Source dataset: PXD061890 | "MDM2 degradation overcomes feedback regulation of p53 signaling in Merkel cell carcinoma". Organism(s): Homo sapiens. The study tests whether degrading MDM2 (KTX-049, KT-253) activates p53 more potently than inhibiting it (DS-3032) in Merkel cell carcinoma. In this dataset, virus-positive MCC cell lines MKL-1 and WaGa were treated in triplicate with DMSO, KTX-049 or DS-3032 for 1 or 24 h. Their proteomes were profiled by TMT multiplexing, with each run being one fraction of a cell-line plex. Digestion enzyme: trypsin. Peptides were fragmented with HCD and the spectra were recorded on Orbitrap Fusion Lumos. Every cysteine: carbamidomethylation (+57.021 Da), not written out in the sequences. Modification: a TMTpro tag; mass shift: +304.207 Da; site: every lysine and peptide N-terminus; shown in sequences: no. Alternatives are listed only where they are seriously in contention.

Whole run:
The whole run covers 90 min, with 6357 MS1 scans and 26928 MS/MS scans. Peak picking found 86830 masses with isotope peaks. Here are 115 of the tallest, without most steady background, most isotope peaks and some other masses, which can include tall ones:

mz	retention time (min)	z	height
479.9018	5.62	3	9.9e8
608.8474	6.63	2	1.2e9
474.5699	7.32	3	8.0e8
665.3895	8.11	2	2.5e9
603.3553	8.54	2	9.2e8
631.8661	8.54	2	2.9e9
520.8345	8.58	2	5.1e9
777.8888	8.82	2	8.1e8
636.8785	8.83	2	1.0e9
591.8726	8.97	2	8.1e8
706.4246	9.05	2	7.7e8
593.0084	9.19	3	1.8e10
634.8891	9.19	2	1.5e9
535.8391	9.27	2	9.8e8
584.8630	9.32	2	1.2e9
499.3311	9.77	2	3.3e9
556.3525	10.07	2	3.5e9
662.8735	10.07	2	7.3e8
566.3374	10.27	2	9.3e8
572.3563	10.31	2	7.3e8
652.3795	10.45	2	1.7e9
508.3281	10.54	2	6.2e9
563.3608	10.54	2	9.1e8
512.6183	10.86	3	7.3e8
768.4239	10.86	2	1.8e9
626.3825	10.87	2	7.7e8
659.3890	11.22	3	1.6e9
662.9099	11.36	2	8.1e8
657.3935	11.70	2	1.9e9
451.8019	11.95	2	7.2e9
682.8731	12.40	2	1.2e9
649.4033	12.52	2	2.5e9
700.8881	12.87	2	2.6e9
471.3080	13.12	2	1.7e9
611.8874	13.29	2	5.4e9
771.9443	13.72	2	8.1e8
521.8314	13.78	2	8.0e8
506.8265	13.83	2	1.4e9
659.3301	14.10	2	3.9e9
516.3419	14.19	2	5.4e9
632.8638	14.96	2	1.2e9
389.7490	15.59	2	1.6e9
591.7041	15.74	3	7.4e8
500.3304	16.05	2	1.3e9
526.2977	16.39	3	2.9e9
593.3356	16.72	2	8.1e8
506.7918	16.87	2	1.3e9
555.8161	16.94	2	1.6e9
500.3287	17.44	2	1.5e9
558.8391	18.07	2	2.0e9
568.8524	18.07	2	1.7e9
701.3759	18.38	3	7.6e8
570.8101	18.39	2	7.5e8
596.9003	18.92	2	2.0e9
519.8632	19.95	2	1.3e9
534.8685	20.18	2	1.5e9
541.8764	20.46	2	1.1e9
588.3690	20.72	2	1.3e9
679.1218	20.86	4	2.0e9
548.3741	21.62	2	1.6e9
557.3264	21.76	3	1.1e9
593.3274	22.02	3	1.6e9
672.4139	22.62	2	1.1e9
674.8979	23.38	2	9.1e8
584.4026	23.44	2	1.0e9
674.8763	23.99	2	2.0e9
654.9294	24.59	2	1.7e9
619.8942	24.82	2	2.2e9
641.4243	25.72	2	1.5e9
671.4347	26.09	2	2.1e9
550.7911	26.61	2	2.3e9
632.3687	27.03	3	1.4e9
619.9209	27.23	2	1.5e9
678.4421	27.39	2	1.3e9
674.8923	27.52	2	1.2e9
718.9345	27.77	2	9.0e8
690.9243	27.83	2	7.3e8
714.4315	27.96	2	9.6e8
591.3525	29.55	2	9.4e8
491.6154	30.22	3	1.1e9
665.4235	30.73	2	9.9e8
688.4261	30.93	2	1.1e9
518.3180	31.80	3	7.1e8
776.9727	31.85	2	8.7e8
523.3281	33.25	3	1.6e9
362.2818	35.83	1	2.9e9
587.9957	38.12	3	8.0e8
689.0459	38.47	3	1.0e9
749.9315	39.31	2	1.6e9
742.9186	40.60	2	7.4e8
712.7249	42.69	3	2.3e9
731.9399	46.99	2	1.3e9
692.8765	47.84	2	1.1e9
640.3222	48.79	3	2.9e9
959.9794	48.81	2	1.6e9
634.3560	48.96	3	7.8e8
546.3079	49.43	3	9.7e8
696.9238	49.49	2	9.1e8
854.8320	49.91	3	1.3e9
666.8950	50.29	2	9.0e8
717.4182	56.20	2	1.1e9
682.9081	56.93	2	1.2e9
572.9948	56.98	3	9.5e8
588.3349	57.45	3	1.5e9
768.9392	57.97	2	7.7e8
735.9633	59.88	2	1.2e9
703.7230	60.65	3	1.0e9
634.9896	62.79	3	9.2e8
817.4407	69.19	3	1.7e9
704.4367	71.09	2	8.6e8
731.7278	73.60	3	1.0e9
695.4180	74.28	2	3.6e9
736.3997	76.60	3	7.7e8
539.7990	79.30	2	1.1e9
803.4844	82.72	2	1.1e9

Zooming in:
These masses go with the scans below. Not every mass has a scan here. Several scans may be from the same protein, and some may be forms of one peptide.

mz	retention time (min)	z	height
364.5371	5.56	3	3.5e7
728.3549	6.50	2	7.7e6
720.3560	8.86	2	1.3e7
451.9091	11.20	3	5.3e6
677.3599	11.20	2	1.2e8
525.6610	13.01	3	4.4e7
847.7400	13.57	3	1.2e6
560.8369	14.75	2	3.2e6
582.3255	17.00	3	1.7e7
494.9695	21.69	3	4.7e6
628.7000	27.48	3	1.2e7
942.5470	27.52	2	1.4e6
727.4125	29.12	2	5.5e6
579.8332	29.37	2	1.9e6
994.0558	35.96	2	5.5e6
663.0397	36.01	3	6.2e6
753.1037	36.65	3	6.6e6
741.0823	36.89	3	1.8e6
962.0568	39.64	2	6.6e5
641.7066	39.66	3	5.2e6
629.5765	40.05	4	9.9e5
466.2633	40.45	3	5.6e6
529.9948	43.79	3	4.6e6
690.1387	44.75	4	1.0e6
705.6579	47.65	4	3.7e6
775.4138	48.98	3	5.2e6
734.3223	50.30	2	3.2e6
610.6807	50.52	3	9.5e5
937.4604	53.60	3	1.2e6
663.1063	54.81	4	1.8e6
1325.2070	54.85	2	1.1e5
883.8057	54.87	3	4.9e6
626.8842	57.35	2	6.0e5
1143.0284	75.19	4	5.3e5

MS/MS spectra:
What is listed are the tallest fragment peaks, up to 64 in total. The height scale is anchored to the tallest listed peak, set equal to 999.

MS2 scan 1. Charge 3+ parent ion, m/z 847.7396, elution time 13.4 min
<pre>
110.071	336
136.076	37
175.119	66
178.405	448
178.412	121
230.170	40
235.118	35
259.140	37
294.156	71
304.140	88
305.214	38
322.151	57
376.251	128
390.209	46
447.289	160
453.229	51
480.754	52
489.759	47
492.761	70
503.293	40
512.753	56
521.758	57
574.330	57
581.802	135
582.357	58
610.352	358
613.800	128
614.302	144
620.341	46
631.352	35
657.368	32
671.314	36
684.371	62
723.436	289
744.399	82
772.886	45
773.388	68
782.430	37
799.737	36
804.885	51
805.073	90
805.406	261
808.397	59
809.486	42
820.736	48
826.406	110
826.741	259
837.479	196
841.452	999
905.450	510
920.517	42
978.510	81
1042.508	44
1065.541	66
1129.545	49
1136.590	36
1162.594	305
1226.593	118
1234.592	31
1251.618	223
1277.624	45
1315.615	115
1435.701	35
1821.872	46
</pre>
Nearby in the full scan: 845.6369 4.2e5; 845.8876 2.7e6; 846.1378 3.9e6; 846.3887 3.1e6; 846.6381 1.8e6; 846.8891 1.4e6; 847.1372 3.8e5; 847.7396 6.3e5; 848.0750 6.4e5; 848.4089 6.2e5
Leading candidate: AAYLNM[+15.9949]SEDPSHPSM[+15.9949]ALNTR
Reliability: near certain
Interpreted peaks: 175.119 y1+, 390.209 y3+, 503.293 y4+, 574.330 y5+, 808.397 y7+, 905.450 y8+, 453.229 y8++, 1042.508 y9+, 521.758 y9++, 1129.545 y10+, 1226.593 y11+, 613.800 y11++, 671.314 y12++, 376.251 b1+, 447.289 b2+, 610.352 b3+, 723.436 b4+, 837.479 b5+, 1315.615 b9+, 259.140 y2-NH3+, 657.368 y6-CH4SO+, 744.399 y7-CH4SO+, 841.452 y8-CH4SO+, 978.510 y9-CH4SO+, 489.759 y9-CH4SO++, 512.753 y9-H2O++, 1065.541 y10-CH4SO+, 1162.594 y11-CH4SO+, 581.802 y11-CH4SO++, 1277.624 y12-CH4SO+, 920.517 b6-CH4SO+, 1136.590 b8-CH4SO+, 1251.618 b9-CH4SO+, 1435.701 b11-CH4SO+, 582.357 a3+, 809.486 a5+, 826.406 prec-CH4SO+++, 304.140 PSH-H2O internal, 322.151 PSH internal, 110.071 H immonium, 136.076 Y immonium, 305.214 tag ion, 614.302 y11++ M+1, 826.741 prec-CH4SO+++ M+1

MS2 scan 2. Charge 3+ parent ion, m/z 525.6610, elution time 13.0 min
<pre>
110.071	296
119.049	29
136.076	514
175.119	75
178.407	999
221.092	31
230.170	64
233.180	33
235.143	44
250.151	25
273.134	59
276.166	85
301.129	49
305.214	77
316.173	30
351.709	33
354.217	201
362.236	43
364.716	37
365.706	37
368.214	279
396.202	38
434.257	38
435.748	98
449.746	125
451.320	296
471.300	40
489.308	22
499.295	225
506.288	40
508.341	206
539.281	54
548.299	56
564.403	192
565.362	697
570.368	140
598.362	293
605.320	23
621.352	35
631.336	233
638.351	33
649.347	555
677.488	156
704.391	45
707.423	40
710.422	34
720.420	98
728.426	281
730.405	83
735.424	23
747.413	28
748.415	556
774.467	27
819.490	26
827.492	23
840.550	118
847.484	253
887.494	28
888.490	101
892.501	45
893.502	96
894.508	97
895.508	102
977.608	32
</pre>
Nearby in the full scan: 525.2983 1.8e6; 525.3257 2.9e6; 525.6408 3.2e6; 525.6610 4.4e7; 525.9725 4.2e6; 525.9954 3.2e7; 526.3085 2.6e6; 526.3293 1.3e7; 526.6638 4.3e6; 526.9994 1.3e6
Leading candidate: GHVHYLIK
Reliability: near certain
Interpreted peaks: 451.320 y1+, 564.403 y2+, 677.488 y3+, 840.550 y4+, 977.608 y5+, 489.308 y5++, 362.236 b1+, 499.295 b2+, 250.151 b2++, 598.362 b3+, 735.424 b4+, 368.214 b4++, 449.746 b5++, 506.288 b6++, 471.300 a2+, 570.368 a3+, 707.423 a4+, 110.071 H immonium, 136.076 Y immonium, 305.214 tag ion

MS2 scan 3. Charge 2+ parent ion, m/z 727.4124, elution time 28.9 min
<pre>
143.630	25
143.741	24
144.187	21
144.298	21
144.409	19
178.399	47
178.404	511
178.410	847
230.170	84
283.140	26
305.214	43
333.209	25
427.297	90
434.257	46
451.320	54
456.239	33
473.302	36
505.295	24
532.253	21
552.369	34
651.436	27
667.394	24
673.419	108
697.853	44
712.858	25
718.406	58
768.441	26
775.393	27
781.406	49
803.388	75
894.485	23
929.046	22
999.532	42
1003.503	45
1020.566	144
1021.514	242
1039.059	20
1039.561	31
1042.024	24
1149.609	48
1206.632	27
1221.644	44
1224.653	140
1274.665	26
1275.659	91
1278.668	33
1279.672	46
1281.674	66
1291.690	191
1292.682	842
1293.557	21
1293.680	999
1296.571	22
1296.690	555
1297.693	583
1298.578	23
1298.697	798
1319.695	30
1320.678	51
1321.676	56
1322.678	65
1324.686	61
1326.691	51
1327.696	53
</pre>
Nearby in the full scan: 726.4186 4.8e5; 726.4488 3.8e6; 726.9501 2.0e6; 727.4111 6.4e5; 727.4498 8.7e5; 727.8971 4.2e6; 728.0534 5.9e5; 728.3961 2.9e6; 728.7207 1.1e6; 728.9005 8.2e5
Leading candidate: unassigned

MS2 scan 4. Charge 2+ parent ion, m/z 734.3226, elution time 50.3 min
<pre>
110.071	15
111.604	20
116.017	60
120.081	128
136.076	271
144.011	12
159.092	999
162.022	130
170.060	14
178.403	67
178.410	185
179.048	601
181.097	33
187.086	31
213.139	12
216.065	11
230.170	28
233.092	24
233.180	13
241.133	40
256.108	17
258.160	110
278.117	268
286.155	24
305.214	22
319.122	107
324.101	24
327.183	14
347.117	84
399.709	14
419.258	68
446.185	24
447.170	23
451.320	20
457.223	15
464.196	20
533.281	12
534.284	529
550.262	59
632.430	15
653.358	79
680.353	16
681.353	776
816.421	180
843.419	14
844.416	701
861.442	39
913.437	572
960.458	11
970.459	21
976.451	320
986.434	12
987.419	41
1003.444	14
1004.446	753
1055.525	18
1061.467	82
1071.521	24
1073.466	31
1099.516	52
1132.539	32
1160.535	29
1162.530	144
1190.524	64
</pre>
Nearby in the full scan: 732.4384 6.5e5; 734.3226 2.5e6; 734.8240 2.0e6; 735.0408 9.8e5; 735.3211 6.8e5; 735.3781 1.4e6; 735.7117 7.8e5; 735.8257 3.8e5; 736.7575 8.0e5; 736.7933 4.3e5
Leading candidate: NDFYCWVC
Reliability: near certain
Interpreted peaks: 179.048 y1+, 278.117 y2+, 464.196 y3+, 419.258 b1+, 534.284 b2+, 681.353 b3+, 844.416 b4+, 1004.446 b5+, 1190.524 b6+, 446.185 y3-H2O+, 986.434 b5-H2O+, 987.419 b5-NH3+, 653.358 a3+, 816.421 a4+, 976.451 a5+, 1162.530 a6+, 258.160 WV-CO internal, 286.155 WV internal, 319.122 CW-CO internal, 324.101 YC internal, 347.117 CW internal, 120.081 F immonium, 136.076 Y immonium, 159.092 W immonium, 305.214 tag ion

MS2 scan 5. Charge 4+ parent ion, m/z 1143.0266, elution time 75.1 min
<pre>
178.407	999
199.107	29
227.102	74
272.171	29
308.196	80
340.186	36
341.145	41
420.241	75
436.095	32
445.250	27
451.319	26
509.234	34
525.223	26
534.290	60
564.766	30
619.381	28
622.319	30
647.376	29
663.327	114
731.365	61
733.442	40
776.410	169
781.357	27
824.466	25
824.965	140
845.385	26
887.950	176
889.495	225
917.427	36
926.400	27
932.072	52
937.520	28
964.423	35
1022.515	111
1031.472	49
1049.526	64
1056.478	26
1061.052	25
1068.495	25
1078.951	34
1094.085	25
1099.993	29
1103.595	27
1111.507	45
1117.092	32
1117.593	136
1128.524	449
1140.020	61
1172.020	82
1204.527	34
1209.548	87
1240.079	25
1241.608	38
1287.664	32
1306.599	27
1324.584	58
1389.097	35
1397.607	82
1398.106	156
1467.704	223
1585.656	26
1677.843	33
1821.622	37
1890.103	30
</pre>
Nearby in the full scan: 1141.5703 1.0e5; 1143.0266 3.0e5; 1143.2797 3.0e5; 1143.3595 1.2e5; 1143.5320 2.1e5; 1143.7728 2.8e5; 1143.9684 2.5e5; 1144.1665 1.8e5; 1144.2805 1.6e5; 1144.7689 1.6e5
Leading candidate: DGGELLCCDTCPSSYHIHCLNPPLPEIPNGEWLCPR as its M+1 isotope
Reliability: toss-up
Competing matches: DGGELLCCDTCPSSYHIHCLN[+0.9840]PPLPEIPNGEWLCPR (toss-up)
The 1 Da shift has two readings: isotope or deamidation.
Interpreted peaks for the leading candidate: 272.171 y2+, 731.365 y5+, 917.427 y7+, 1031.472 y8+, 1128.524 y9+, 564.766 y9++, 1241.608 y10+, 1467.704 y12+, 1677.843 y14+, 887.950 y15++, 420.241 b1+, 663.327 b4+, 776.410 b5+, 889.495 b6+, 1049.526 b7+, 1209.548 b8+, 1324.584 b9+, 1585.656 b11+, 1078.951 b16++, 1397.607 b21++, 932.072 b21+++, 964.423 b22+++, 1111.507 y9-NH3+, 1389.097 b21-NH3++, 199.107 PE-CO internal, 227.102 PE internal, 308.196 PPL internal, 340.186 LPE internal, 436.095 CCD internal, 525.223 HCLN internal, 534.290 PPLPE internal, 647.376 PPLPEI internal, 1398.106 b21++ M+1

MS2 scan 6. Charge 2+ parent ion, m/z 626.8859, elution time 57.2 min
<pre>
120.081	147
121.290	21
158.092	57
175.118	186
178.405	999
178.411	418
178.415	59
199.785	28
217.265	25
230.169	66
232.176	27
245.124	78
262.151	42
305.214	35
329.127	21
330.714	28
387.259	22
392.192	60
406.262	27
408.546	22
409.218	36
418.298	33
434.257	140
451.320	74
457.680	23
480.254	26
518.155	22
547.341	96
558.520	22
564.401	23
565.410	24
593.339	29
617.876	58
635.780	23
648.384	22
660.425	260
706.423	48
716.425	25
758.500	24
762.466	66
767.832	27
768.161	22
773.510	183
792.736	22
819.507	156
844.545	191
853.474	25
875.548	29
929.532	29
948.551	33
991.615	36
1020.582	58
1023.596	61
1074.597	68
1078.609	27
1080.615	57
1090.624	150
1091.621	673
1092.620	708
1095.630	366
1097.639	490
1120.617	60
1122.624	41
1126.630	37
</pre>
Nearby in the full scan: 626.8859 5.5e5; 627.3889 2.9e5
Leading candidate: EILLAFSR
Reliability: near certain
Interpreted peaks: 175.118 y1+, 262.151 y2+, 409.218 y3+, 480.254 y4+, 593.339 y5+, 706.423 y6+, 819.507 y7+, 434.257 b1+, 547.341 b2+, 660.425 b3+, 773.510 b4+, 844.545 b5+, 991.615 b6+, 158.092 y1-NH3+, 245.124 y2-NH3+, 392.192 y3-NH3+, 406.262 a1+, 617.876 prec-H2O++, 120.081 F immonium, 305.214 tag ion

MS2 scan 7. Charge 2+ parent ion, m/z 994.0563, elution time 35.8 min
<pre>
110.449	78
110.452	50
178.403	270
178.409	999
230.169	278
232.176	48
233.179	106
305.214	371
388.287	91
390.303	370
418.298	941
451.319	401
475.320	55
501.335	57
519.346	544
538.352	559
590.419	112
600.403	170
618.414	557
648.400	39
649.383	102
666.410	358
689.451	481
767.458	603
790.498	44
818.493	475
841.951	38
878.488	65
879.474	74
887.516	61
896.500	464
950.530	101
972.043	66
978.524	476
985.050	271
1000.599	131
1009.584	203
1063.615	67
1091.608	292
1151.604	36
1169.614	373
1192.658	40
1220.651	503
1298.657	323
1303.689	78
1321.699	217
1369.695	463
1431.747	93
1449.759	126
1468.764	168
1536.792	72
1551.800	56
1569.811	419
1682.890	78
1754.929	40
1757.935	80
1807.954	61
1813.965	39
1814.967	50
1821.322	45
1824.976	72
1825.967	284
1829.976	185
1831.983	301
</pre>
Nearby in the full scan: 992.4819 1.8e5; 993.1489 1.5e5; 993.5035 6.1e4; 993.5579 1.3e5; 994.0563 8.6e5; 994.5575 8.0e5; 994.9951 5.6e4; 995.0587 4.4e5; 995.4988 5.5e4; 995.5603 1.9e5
Leading candidate: ITVAECIETQSK
Reliability: near certain
Interpreted peaks: 451.319 y1+, 538.352 y2+, 666.410 y3+, 767.458 y4+, 896.500 y5+, 1009.584 y6+, 1169.614 y7+, 1298.657 y8+, 1369.695 y9+, 1468.764 y10+, 1569.811 y11+, 418.298 b1+, 519.346 b2+, 618.414 b3+, 689.451 b4+, 818.493 b5+, 978.524 b6+, 1091.608 b7+, 1220.651 b8+, 1321.699 b9+, 1449.759 b10+, 1536.792 b11+, 648.400 y3-H2O+, 649.383 y3-NH3+, 878.488 y5-H2O+, 879.474 y5-NH3+, 1151.604 y7-H2O+, 1551.800 y11-H2O+, 501.335 b2-H2O+, 600.403 b3-H2O+, 1303.689 b9-H2O+, 1431.747 b10-H2O+, 390.303 a1+, 590.419 a3+, 790.498 a5+, 950.530 a6+, 1063.615 a7+, 1192.658 a8+, 985.050 prec-H2O++, 305.214 tag ion

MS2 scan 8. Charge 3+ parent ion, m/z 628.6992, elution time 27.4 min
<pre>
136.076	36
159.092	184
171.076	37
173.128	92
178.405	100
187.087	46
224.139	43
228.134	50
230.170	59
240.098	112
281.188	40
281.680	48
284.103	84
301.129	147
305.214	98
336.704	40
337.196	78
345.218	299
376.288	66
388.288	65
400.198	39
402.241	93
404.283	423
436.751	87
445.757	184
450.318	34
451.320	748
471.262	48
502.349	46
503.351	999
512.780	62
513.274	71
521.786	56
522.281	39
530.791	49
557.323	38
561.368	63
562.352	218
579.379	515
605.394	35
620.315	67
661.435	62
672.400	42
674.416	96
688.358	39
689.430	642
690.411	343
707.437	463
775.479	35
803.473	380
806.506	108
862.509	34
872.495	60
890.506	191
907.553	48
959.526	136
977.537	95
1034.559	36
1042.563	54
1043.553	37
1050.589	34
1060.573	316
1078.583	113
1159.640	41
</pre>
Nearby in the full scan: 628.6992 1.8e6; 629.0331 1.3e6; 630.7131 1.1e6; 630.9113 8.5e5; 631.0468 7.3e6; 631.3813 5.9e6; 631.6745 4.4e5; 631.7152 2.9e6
Leading candidate: VVWNSSTVQQK
Reliability: near certain
Interpreted peaks: 451.320 y1+, 579.379 y2+, 707.437 y3+, 806.506 y4+, 907.553 y5+, 404.283 b1+, 503.351 b2+, 689.430 b3+, 803.473 b4+, 890.506 b5+, 977.537 b6+, 1078.583 b7+, 561.368 y2-H2O+, 562.352 y2-NH3+, 281.680 y2-NH3++, 690.411 y3-NH3+, 872.495 b5-H2O+, 959.526 b6-H2O+, 1060.573 b7-H2O+, 1159.640 b8-H2O+, 376.288 a1+, 661.435 a3+, 775.479 a4+, 862.509 a5+, 1050.589 a7+, 228.134 VQ internal, 301.129 WN internal, 400.198 VWN internal, 159.092 W immonium, 305.214 tag ion

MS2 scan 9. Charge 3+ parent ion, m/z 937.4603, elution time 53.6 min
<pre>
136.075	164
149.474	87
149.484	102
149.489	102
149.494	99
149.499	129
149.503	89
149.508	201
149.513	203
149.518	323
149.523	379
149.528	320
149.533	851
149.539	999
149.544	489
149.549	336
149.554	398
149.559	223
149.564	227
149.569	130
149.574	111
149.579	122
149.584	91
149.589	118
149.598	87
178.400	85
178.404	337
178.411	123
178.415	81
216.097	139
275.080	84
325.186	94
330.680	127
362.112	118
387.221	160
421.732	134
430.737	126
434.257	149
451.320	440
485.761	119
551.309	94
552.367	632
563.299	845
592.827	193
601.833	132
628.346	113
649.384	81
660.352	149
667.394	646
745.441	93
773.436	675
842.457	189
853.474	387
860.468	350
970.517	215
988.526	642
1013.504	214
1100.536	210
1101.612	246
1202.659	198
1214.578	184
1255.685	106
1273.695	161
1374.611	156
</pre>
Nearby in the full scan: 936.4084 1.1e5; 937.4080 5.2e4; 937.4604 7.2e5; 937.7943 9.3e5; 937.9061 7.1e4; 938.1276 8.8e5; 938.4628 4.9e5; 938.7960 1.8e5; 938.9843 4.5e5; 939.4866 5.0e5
Leading candidate: EEPLSQITAYCNSCWDTK
Reliability: near certain
Interpreted peaks: 451.320 y1+, 552.367 y2+, 667.394 y3+, 853.474 y4+, 1013.504 y5+, 1100.536 y6+, 1214.578 y7+, 1374.611 y8+, 434.257 b1+, 563.299 b2+, 660.352 b3+, 773.436 b4+, 860.468 b5+, 988.526 b6+, 1101.612 b7+, 1202.659 b8+, 1273.695 b9+, 649.384 y3-H2O+, 842.457 b5-H2O+, 970.517 b6-H2O+, 1255.685 b9-H2O+, 745.441 a4+, 216.097 SQ internal, 275.080 CN internal, 362.112 CNS internal, 136.075 Y immonium

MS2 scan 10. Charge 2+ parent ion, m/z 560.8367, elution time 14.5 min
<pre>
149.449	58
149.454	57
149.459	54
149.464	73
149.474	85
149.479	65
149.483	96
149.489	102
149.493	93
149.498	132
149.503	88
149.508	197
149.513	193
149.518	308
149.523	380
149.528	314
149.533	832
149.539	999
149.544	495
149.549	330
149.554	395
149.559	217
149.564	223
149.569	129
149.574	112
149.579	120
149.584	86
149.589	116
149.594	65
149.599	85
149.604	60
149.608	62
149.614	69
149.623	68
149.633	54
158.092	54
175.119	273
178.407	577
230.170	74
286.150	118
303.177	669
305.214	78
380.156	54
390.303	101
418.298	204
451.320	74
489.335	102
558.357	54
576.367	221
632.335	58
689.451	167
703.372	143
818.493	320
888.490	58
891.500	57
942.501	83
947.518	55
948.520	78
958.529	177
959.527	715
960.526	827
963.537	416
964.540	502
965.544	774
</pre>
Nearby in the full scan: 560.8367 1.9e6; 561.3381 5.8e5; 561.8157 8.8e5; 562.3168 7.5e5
Leading candidate: IASLEQR
Reliability: near certain
Interpreted peaks: 175.119 y1+, 303.177 y2+, 632.335 y5+, 703.372 y6+, 418.298 b1+, 489.335 b2+, 576.367 b3+, 689.451 b4+, 818.493 b5+, 158.092 y1-NH3+, 286.150 y2-NH3+, 558.357 b3-H2O+, 390.303 a1+, 305.214 tag ion

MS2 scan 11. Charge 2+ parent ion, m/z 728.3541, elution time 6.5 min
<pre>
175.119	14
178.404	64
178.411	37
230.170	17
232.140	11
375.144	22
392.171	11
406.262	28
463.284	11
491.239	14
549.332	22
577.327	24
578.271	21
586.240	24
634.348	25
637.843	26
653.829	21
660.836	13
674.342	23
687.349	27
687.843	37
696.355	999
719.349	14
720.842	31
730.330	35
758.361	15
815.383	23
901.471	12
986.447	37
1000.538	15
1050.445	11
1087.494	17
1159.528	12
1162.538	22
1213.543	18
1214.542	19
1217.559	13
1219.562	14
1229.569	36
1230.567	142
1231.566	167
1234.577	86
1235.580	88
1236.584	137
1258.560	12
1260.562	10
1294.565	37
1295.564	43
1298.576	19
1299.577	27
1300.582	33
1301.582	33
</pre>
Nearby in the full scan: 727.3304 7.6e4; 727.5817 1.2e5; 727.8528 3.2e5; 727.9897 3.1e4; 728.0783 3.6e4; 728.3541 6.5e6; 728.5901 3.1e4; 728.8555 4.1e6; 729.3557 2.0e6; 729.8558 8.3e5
Leading candidate: TGNGPM[+15.9949]SVCGR
Reliability: very likely
Interpreted peaks: 175.119 y1+, 232.140 y2+, 392.171 y3+, 491.239 y4+, 578.271 y5+, 1050.445 y10+, 406.262 b1+, 463.284 b2+, 577.327 b3+, 634.348 b4+, 375.144 y3-NH3+, 758.361 y7-CH4SO+, 815.383 y8-CH4SO+, 986.447 y10-CH4SO+, 901.471 b7-CH4SO+, 1000.538 b8-CH4SO+, 549.332 a3+, 696.355 prec-CH4SO++, 719.349 prec-H2O++

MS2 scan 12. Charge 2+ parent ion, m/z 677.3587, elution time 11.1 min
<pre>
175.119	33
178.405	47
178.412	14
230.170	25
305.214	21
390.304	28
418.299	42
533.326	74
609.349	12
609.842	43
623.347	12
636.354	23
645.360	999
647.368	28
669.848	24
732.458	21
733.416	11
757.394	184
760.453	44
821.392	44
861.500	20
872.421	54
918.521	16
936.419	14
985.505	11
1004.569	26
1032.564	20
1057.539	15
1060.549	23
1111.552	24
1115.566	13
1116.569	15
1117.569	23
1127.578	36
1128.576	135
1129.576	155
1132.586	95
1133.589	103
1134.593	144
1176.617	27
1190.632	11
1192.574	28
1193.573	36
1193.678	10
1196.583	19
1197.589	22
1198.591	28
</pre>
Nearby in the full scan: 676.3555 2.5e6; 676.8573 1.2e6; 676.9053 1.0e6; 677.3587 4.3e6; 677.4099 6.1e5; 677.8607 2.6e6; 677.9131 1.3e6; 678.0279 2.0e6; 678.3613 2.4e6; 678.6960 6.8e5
Leading candidate: IDGGITGNM[+15.9949]R
Reliability: very likely
Interpreted peaks: 175.119 y1+, 821.392 y8+, 936.419 y9+, 418.299 b1+, 533.326 b2+, 647.368 b4+, 760.453 b5+, 861.500 b6+, 918.521 b7+, 1032.564 b8+, 757.394 y8-CH4SO+, 872.421 y9-CH4SO+, 390.304 a1+, 732.458 a5+, 1004.569 a8+, 645.360 prec-CH4SO++, 305.214 tag ion

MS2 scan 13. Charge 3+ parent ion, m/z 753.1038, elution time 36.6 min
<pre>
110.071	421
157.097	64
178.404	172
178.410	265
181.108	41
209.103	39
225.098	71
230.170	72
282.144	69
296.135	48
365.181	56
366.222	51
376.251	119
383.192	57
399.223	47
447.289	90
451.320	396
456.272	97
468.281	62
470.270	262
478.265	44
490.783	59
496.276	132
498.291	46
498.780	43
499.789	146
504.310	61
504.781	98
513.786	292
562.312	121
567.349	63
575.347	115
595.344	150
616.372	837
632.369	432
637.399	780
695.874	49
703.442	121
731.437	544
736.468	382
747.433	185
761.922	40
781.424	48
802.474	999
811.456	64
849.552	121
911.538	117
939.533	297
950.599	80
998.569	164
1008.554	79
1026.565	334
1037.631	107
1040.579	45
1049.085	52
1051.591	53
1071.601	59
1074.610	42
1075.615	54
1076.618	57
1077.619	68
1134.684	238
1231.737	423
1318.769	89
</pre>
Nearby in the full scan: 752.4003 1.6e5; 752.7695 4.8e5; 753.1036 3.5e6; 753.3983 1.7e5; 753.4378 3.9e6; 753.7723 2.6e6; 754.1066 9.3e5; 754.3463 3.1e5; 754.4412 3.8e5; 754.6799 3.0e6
Leading candidate: AAGAGVAHSPPSTLVWK
Reliability: near certain
Interpreted peaks: 451.320 y1+, 637.399 y2+, 736.468 y3+, 849.552 y4+, 950.599 y5+, 1037.631 y6+, 1134.684 y7+, 1231.737 y8+, 616.372 y8++, 1318.769 y9+, 376.251 b1+, 447.289 b2+, 504.310 b3+, 575.347 b4+, 632.369 b5+, 731.437 b6+, 802.474 b7+, 939.533 b8+, 470.270 b8++, 1026.565 b9+, 513.786 b9++, 562.312 b10++, 1008.554 b9-H2O+, 504.781 b9-H2O++, 695.874 b13-H2O++, 703.442 a6+, 911.538 a8+, 998.569 a9+, 747.433 prec-NH3+++, 157.097 GV internal, 181.108 AH-CO internal, 209.103 AH internal, 225.098 HS internal, 282.144 SPP internal, 296.135 AHS internal, 383.192 PPST internal, 399.223 PSTL internal, 496.276 PPSTL internal, 498.291 PSTLV internal, 595.344 PPSTLV internal, 110.071 H immonium

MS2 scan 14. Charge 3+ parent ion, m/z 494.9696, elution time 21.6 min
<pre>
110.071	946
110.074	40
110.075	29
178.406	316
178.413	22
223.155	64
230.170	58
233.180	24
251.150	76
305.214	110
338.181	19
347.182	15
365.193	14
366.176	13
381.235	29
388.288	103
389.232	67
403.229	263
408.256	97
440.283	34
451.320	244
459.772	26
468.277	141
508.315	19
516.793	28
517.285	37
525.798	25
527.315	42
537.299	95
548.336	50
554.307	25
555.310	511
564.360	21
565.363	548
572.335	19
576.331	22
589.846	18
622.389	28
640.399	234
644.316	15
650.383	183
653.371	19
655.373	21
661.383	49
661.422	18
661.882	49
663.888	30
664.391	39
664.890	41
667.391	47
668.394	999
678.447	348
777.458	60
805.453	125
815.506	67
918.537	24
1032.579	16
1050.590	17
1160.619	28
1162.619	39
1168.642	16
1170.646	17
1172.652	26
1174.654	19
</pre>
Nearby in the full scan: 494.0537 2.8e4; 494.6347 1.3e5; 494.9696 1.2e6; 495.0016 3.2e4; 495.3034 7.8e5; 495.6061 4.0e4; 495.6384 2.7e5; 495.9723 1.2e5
Leading candidate: YSLHLNK
Reliability: near certain
Interpreted peaks: 451.320 y1+, 565.363 y2+, 678.447 y3+, 815.506 y4+, 408.256 y4++, 508.315 y6++, 468.277 b1+, 555.310 b2+, 668.394 b3+, 805.453 b4+, 403.229 b4++, 918.537 b5+, 459.772 b5++, 1032.579 b6+, 516.793 b6++, 548.336 y2-NH3+, 661.422 y3-NH3+, 537.299 b2-H2O+, 650.383 b3-H2O+, 440.283 a1+, 527.315 a2+, 640.399 a3+, 777.458 a4+, 223.155 LH-CO internal, 251.150 LH internal, 338.181 SLH internal, 365.193 HLN internal, 110.071 H immonium, 305.214 tag ion

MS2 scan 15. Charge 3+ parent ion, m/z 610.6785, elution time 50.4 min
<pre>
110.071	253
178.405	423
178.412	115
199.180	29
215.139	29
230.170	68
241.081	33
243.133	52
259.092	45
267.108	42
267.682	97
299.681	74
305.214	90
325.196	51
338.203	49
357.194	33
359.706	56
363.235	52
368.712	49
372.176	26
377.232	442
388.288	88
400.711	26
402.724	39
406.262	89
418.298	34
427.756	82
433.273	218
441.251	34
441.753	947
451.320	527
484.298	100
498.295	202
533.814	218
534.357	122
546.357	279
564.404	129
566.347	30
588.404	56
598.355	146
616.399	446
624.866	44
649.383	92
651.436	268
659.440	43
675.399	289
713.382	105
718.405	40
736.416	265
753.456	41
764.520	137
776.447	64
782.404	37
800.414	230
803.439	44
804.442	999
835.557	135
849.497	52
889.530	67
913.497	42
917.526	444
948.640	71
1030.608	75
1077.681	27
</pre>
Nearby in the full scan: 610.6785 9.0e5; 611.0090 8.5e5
Leading candidate: QLEELLSDM[+15.9949]K
Reliability: near certain
Interpreted peaks: 451.320 y1+, 598.355 y2+, 299.681 y2++, 713.382 y3+, 357.194 y3++, 800.414 y4+, 400.711 y4++, 913.497 y5+, 433.273 b1+, 546.357 b2+, 675.399 b3+, 804.442 b4+, 917.526 b5+, 1030.608 b6+, 534.357 y2-CH4SO+, 267.682 y2-CH4SO++, 649.383 y3-CH4SO+, 325.196 y3-CH4SO++, 736.416 y4-CH4SO+, 782.404 y4-H2O+, 368.712 y4-CH4SO++, 849.497 y5-CH4SO+, 776.447 a4+, 889.530 a5+, 372.176 LEE internal, 305.214 tag ion

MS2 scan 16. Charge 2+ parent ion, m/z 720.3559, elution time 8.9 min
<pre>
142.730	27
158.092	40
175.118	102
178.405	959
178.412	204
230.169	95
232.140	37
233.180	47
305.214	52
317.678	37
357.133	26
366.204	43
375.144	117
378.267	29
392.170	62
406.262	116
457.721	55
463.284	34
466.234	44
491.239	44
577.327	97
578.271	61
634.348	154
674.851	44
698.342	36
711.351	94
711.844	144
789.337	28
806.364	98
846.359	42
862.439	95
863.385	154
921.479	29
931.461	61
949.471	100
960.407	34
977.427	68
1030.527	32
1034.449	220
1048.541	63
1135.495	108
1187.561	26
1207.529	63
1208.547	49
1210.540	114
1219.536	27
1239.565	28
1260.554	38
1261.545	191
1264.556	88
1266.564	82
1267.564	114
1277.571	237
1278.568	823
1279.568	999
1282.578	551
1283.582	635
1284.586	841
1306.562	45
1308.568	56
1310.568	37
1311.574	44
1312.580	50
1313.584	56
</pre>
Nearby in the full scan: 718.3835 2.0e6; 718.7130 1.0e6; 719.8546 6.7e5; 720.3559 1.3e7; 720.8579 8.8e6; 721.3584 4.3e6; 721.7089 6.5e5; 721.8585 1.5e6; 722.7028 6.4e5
Relative to scan 11, the neutral mass is about 16.00 Da lighter. Shared peaks include scan 11's b2+, b3+, b4+, y1+, y2+, y3+, y4+ and y5+. Moved by the same mass: that scan's y10+ to 1034.449.
Leading candidate: TGNGPMSVCGR
Reliability: near certain
Interpreted peaks: 175.118 y1+, 232.140 y2+, 392.170 y3+, 491.239 y4+, 578.271 y5+, 806.364 y7+, 863.385 y8+, 977.427 y9+, 1034.449 y10+, 406.262 b1+, 463.284 b2+, 577.327 b3+, 634.348 b4+, 862.439 b6+, 949.471 b7+, 1048.541 b8+, 158.092 y1-NH3+, 375.144 y3-NH3+, 789.337 y7-NH3+, 846.359 y8-NH3+, 960.407 y9-NH3+, 931.461 b7-H2O+, 1030.527 b8-H2O+, 378.267 a1+, 921.479 a7+, 711.351 prec-H2O++, 711.844 prec-NH3++, 305.214 tag ion

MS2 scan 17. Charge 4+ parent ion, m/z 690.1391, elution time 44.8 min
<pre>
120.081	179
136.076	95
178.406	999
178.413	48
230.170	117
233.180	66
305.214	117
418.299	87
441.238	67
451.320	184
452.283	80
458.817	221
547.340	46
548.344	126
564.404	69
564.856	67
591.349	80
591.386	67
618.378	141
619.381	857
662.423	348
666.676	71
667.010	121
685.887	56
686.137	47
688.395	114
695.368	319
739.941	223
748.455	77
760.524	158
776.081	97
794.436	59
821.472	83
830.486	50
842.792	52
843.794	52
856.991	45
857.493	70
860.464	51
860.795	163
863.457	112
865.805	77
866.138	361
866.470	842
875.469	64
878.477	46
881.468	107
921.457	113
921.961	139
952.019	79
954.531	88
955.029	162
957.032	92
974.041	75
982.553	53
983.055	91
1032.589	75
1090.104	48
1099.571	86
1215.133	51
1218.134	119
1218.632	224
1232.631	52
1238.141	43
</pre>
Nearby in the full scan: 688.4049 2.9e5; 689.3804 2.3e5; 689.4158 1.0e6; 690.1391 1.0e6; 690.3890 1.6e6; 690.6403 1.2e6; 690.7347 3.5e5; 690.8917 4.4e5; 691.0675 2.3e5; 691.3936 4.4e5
Leading candidate: FQDVSFAYPNRPDRPVLK
Reliability: near certain
Interpreted peaks: 451.320 y1+, 564.404 y2+, 760.524 y4+, 458.817 y5++, 564.856 y7++, 748.455 y10++, 982.553 y14++, 688.395 y15+++, 452.283 b1+, 695.368 b3+, 794.436 b4+, 881.468 b5+, 1099.571 b7+, 921.457 b13++, 666.676 b14+++, 739.941 y10-NH3++, 821.472 y11-NH3++, 856.991 y12-NH3++, 974.041 y14-NH3++, 863.457 b5-H2O+, 685.887 prec-NH3++++, 120.081 F immonium, 136.076 Y immonium, 305.214 tag ion, 667.010 b14+++ M+1, 686.137 prec-NH3++++ M+1, 857.493 y12-NH3++ M+1, 921.961 b13++ M+1, 983.055 y14++ M+1

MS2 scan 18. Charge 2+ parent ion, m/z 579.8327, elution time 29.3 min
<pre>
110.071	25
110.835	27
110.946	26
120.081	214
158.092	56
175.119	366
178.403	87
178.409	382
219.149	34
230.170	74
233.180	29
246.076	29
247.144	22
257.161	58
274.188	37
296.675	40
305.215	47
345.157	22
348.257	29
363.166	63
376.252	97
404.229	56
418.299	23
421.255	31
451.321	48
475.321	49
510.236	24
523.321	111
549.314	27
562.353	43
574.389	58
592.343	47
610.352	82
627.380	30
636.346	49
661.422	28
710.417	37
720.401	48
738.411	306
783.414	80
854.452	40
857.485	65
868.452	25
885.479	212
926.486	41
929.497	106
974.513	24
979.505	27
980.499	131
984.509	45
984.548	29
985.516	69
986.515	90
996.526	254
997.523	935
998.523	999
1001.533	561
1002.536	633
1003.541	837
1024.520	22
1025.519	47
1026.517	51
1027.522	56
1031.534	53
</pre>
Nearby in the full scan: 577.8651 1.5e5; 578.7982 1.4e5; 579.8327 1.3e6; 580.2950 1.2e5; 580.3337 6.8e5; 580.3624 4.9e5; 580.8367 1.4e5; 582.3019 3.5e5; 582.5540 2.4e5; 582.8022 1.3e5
Leading candidate: AFSQFVR
Reliability: near certain
Interpreted peaks: 175.119 y1+, 274.188 y2+, 421.255 y3+, 549.314 y4+, 636.346 y5+, 783.414 y6+, 376.252 b1+, 523.321 b2+, 610.352 b3+, 738.411 b4+, 885.479 b5+, 984.548 b6+, 158.092 y1-NH3+, 257.161 y2-NH3+, 404.229 y3-NH3+, 592.343 b3-H2O+, 720.401 b4-H2O+, 868.452 b5-NH3+, 348.257 a1+, 710.417 a4+, 857.485 a5+, 345.157 FSQ-H2O internal, 363.166 FSQ internal, 510.236 FSQF internal, 120.081 F immonium, 305.215 tag ion

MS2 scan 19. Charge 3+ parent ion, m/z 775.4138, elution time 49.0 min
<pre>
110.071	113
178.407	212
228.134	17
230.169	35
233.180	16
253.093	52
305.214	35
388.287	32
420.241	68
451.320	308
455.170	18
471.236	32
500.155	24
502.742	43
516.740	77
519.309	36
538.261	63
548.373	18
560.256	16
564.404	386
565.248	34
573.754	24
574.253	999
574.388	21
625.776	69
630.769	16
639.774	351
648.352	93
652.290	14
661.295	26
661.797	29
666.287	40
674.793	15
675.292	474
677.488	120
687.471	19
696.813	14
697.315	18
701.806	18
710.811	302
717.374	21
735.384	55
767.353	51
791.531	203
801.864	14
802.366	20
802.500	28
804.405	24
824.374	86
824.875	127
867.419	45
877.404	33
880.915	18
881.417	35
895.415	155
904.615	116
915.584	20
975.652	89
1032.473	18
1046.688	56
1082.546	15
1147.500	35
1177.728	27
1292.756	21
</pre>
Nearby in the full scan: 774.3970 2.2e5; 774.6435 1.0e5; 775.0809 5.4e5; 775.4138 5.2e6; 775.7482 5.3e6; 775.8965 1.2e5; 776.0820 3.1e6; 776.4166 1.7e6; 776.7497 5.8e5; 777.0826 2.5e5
Leading candidate: DVESCHDMAALNILK
Reliability: near certain
Interpreted peaks: 451.320 y1+, 564.404 y2+, 677.488 y3+, 791.531 y4+, 904.615 y5+, 975.652 y6+, 1046.688 y7+, 1177.728 y8+, 1292.756 y9+, 420.241 b1+, 519.309 b2+, 648.352 b3+, 735.384 b4+, 895.415 b5+, 1032.473 b6+, 516.740 b6++, 1147.500 b7+, 574.253 b7++, 639.774 b8++, 675.292 b9++, 710.811 b10++, 767.353 b11++, 824.374 b12++, 880.915 b13++, 717.374 b4-H2O+, 877.404 b5-H2O+, 565.248 b7-H2O++, 630.769 b8-H2O++, 666.287 b9-H2O++, 701.806 b10-H2O++, 867.419 a5+, 228.134 LN internal, 253.093 HD internal, 455.170 HDMA internal, 500.155 SCHD internal, 110.071 H immonium, 305.214 tag ion, 824.875 b12++ M+1, 881.417 b13++ M+1

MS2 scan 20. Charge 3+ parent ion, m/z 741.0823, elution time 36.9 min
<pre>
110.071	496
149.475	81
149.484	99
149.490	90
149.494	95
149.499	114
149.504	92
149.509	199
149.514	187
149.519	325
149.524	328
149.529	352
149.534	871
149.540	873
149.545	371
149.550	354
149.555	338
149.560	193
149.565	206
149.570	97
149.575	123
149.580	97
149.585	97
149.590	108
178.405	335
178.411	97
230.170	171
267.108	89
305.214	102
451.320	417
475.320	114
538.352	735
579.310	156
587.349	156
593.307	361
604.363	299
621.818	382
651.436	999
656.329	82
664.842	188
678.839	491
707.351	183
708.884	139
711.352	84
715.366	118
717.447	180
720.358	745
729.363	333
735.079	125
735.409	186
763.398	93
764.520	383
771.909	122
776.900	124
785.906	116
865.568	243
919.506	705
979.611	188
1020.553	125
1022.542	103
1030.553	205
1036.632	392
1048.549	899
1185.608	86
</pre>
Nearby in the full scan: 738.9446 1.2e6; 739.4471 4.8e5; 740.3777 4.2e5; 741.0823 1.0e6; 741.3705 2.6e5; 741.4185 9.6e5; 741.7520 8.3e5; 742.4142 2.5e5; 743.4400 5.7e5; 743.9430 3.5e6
Leading candidate: GIELSDEHGNTILSK
Reliability: near certain
Interpreted peaks: 451.320 y1+, 538.352 y2+, 651.436 y3+, 764.520 y4+, 865.568 y5+, 979.611 y6+, 1036.632 y7+, 587.349 y8++, 475.320 b2+, 604.363 b3+, 717.447 b4+, 919.506 b6+, 1048.549 b7+, 1185.608 b8+, 593.307 b8++, 621.818 b9++, 678.839 b10++, 729.363 b11++, 785.906 b12++, 720.358 b11-H2O++, 776.900 b12-H2O++, 1020.553 a7+, 735.079 prec-H2O+++, 735.409 prec-NH3+++, 267.108 EH internal, 110.071 H immonium, 305.214 tag ion

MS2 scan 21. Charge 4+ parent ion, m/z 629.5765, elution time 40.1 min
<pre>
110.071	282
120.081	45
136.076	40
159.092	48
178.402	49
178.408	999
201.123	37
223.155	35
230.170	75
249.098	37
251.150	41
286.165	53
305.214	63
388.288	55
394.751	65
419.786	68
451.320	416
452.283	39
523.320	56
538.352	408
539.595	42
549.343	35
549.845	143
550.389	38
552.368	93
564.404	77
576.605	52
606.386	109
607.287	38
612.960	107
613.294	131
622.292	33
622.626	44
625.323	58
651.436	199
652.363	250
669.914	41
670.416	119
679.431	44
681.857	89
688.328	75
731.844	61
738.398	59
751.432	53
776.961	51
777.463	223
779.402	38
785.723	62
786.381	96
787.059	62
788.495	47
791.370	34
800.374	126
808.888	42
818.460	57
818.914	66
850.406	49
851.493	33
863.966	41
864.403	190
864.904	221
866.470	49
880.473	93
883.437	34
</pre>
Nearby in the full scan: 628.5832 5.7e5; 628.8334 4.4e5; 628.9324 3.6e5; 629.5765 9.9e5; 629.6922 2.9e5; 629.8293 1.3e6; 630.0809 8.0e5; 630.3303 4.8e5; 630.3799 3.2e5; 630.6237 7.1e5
Leading candidate: FAEVECLAESHQHLSK with a sodium ion in place of a proton (+21.982 Da); the site is not settled
Reliability: very likely
Interpreted peaks: 451.320 y1+, 538.352 y2+, 651.436 y3+, 788.495 y4+, 394.751 y4++, 681.857 y9++, 738.398 y10++, 452.283 b1+, 523.320 b2+, 652.363 b3+, 751.432 b4+, 880.473 b5+, 800.374 b11++, 864.403 b12++, 622.292 b13+++, 791.370 b11-H2O++, 625.323 prec-NH3++++, 110.071 H immonium, 120.081 F immonium, 305.214 tag ion, 622.626 b13+++ M+1, 864.904 b12++ M+1

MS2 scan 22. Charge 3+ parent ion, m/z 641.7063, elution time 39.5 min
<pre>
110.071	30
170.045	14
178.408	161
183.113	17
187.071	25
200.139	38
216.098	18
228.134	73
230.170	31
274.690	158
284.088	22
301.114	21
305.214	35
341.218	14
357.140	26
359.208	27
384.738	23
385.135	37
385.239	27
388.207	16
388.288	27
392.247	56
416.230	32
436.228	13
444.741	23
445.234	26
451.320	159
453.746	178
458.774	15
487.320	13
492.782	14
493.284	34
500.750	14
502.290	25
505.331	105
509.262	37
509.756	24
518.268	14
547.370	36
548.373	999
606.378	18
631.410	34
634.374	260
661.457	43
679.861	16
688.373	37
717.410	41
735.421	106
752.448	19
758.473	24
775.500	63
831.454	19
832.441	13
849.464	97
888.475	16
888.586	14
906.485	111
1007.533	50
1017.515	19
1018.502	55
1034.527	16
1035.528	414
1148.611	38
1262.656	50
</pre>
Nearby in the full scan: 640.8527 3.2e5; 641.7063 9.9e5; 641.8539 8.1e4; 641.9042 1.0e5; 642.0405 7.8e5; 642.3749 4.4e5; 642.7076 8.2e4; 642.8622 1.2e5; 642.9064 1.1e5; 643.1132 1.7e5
Leading candidate: SLETNGEINLPK
Reliability: near certain
Interpreted peaks: 451.320 y1+, 548.373 y2+, 274.690 y2++, 661.457 y3+, 775.500 y4+, 888.586 y5+, 392.247 b1+, 505.331 b2+, 634.374 b3+, 735.421 b4+, 849.464 b5+, 906.485 b6+, 1035.528 b7+, 1148.611 b8+, 1262.656 b9+, 758.473 y4-NH3+, 487.320 b2-H2O+, 717.410 b4-H2O+, 831.454 b5-H2O+, 832.441 b5-NH3+, 888.475 b6-H2O+, 1017.515 b7-H2O+, 1018.502 b7-NH3+, 606.378 a3+, 1007.533 a7+, 187.071 GE internal, 200.139 IN-CO internal, 216.098 TN internal, 228.134 IN internal, 301.114 NGE internal, 341.218 INL internal, 305.214 tag ion

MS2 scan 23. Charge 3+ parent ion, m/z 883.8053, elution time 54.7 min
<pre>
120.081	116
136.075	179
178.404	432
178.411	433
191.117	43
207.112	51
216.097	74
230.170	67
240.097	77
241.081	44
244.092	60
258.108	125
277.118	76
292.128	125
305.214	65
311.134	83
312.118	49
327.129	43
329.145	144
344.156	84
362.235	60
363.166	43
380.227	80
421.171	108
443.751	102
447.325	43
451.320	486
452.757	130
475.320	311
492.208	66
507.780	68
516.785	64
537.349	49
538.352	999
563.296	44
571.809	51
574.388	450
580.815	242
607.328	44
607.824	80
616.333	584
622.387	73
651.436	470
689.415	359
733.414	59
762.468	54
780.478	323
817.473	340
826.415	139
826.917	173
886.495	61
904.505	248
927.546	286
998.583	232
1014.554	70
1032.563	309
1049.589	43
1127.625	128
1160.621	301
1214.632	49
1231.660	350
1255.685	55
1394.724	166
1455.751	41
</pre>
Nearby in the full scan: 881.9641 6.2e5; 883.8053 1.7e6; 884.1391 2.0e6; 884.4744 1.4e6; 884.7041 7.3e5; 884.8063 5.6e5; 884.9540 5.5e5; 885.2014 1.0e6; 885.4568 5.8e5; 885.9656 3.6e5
Leading candidate: GIVDQSQQAYQEAFEISK
Reliability: near certain
Interpreted peaks: 451.320 y1+, 538.352 y2+, 651.436 y3+, 780.478 y4+, 927.546 y5+, 998.583 y6+, 1127.625 y7+, 1255.685 y8+, 362.235 b1+, 475.320 b2+, 574.388 b3+, 689.415 b4+, 817.473 b5+, 904.505 b6+, 1032.563 b7+, 1160.621 b8+, 1231.660 b9+, 1394.724 b10+, 762.468 y4-H2O+, 886.495 b6-H2O+, 1014.554 b7-H2O+, 1214.632 b9-NH3+, 447.325 a2+, 216.097 QS internal, 240.097 QE-H2O internal, 244.092 DQ internal, 258.108 QE internal, 277.118 FE internal, 292.128 YQ internal, 311.134 QEA-H2O internal, 329.145 QEA internal, 344.156 QSQ internal, 363.166 QAY internal, 421.171 YQE internal, 492.208 AYQE internal, 120.081 F immonium, 136.075 Y immonium, 305.214 tag ion

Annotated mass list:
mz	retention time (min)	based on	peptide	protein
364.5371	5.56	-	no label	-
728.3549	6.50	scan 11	TGNGPM[+15.9949]SVCGR	STAU1
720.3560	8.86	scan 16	TGNGPMSVCGR	STAU1
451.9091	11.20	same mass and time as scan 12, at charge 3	IDGGITGNM[+15.9949]R	CHD4
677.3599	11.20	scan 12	IDGGITGNM[+15.9949]R	CHD4
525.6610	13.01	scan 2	GHVHYLIK	CHD4
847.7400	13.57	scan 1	AAYLNM[+15.9949]SEDPSHPSM[+15.9949]ALNTR	CHD4
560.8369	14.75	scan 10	IASLEQR	EML1
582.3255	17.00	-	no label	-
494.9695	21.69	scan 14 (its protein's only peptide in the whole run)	YSLHLNK	ZNF114 (rests on one peptide)
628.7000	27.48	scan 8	VVWNSSTVQQK	a variant or close relative of ZMYND8
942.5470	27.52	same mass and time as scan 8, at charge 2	VVWNSSTVQQK	a variant or close relative of ZMYND8
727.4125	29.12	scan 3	no label	-
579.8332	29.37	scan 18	AFSQFVR	CHD4
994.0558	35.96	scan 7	ITVAECIETQSK	ZMYND8
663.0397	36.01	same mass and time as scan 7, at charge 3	ITVAECIETQSK	ZMYND8
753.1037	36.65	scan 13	AAGAGVAHSPPSTLVWK	LMNB2
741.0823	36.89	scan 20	GIELSDEHGNTILSK	ASPM
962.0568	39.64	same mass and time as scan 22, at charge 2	SLETNGEINLPK	RNF213
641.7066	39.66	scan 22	SLETNGEINLPK	RNF213
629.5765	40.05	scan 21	FAEVECLAESHQHLSK plus a sodium ion in place of a proton (+21.982 Da), site not determined	CHD4
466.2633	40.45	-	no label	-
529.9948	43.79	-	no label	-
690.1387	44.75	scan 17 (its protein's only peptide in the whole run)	FQDVSFAYPNRPDRPVLK	TAP2 (rests on one peptide)
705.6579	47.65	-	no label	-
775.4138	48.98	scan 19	DVESCHDMAALNILK	STAU1
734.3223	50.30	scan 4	NDFYCWVC	ZMYND8
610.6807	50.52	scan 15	QLEELLSDM[+15.9949]K	CHD4 (or a close relative)
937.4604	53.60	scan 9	EEPLSQITAYCNSCWDTK	RNF213
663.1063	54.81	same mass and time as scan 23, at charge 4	GIVDQSQQAYQEAFEISK	YWHAZ
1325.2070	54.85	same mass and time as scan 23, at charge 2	GIVDQSQQAYQEAFEISK	YWHAZ
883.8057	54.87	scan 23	GIVDQSQQAYQEAFEISK	YWHAZ
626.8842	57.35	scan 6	EILLAFSR	ASPM
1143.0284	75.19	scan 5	DGGELLCCDTCPSSYHIHCLNPPLPEIPNGEWLCPR as its M+1 isotope (uncertain)	CHD4

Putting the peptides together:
- Scans 1, 2, 5, 12, 15, 18 and 21: 7 peptides of Chromodomain-helicase-DNA-binding protein 4 (CHD4, Q14839). These scans cover residues 180-186, 457-492, 636-643, 1096-1105, 1802-1837 and 1856-1865 of its 1912 residues. 1 of the peptides could also come from a close relative.
- Scans 4, 7 and 8: 3 peptides of MYND-type zinc finger-containing chromatin reader ZMYND8 (ZMYND8, Q9ULU4) or of its close relatives.
- Scans 6 and 20: 2 peptides of Abnormal spindle-like microcephaly-associated protein (ASPM, Q8IZT6). These scans cover residues 924-931 and 1020-1034 of its 3477 residues.
- Scans 9 and 22: 2 peptides of E3 ubiquitin-protein ligase RNF213 (RNF213, Q63HN8). These scans cover residues 968-985 and 4842-4853 of its 5207 residues.
- Scans 11, 16 and 19: 2 peptides of Double-stranded RNA-binding protein Staufen homolog 1 (STAU1, O95793). These scans cover residues 537-551 and 566-576 of its 577 residues.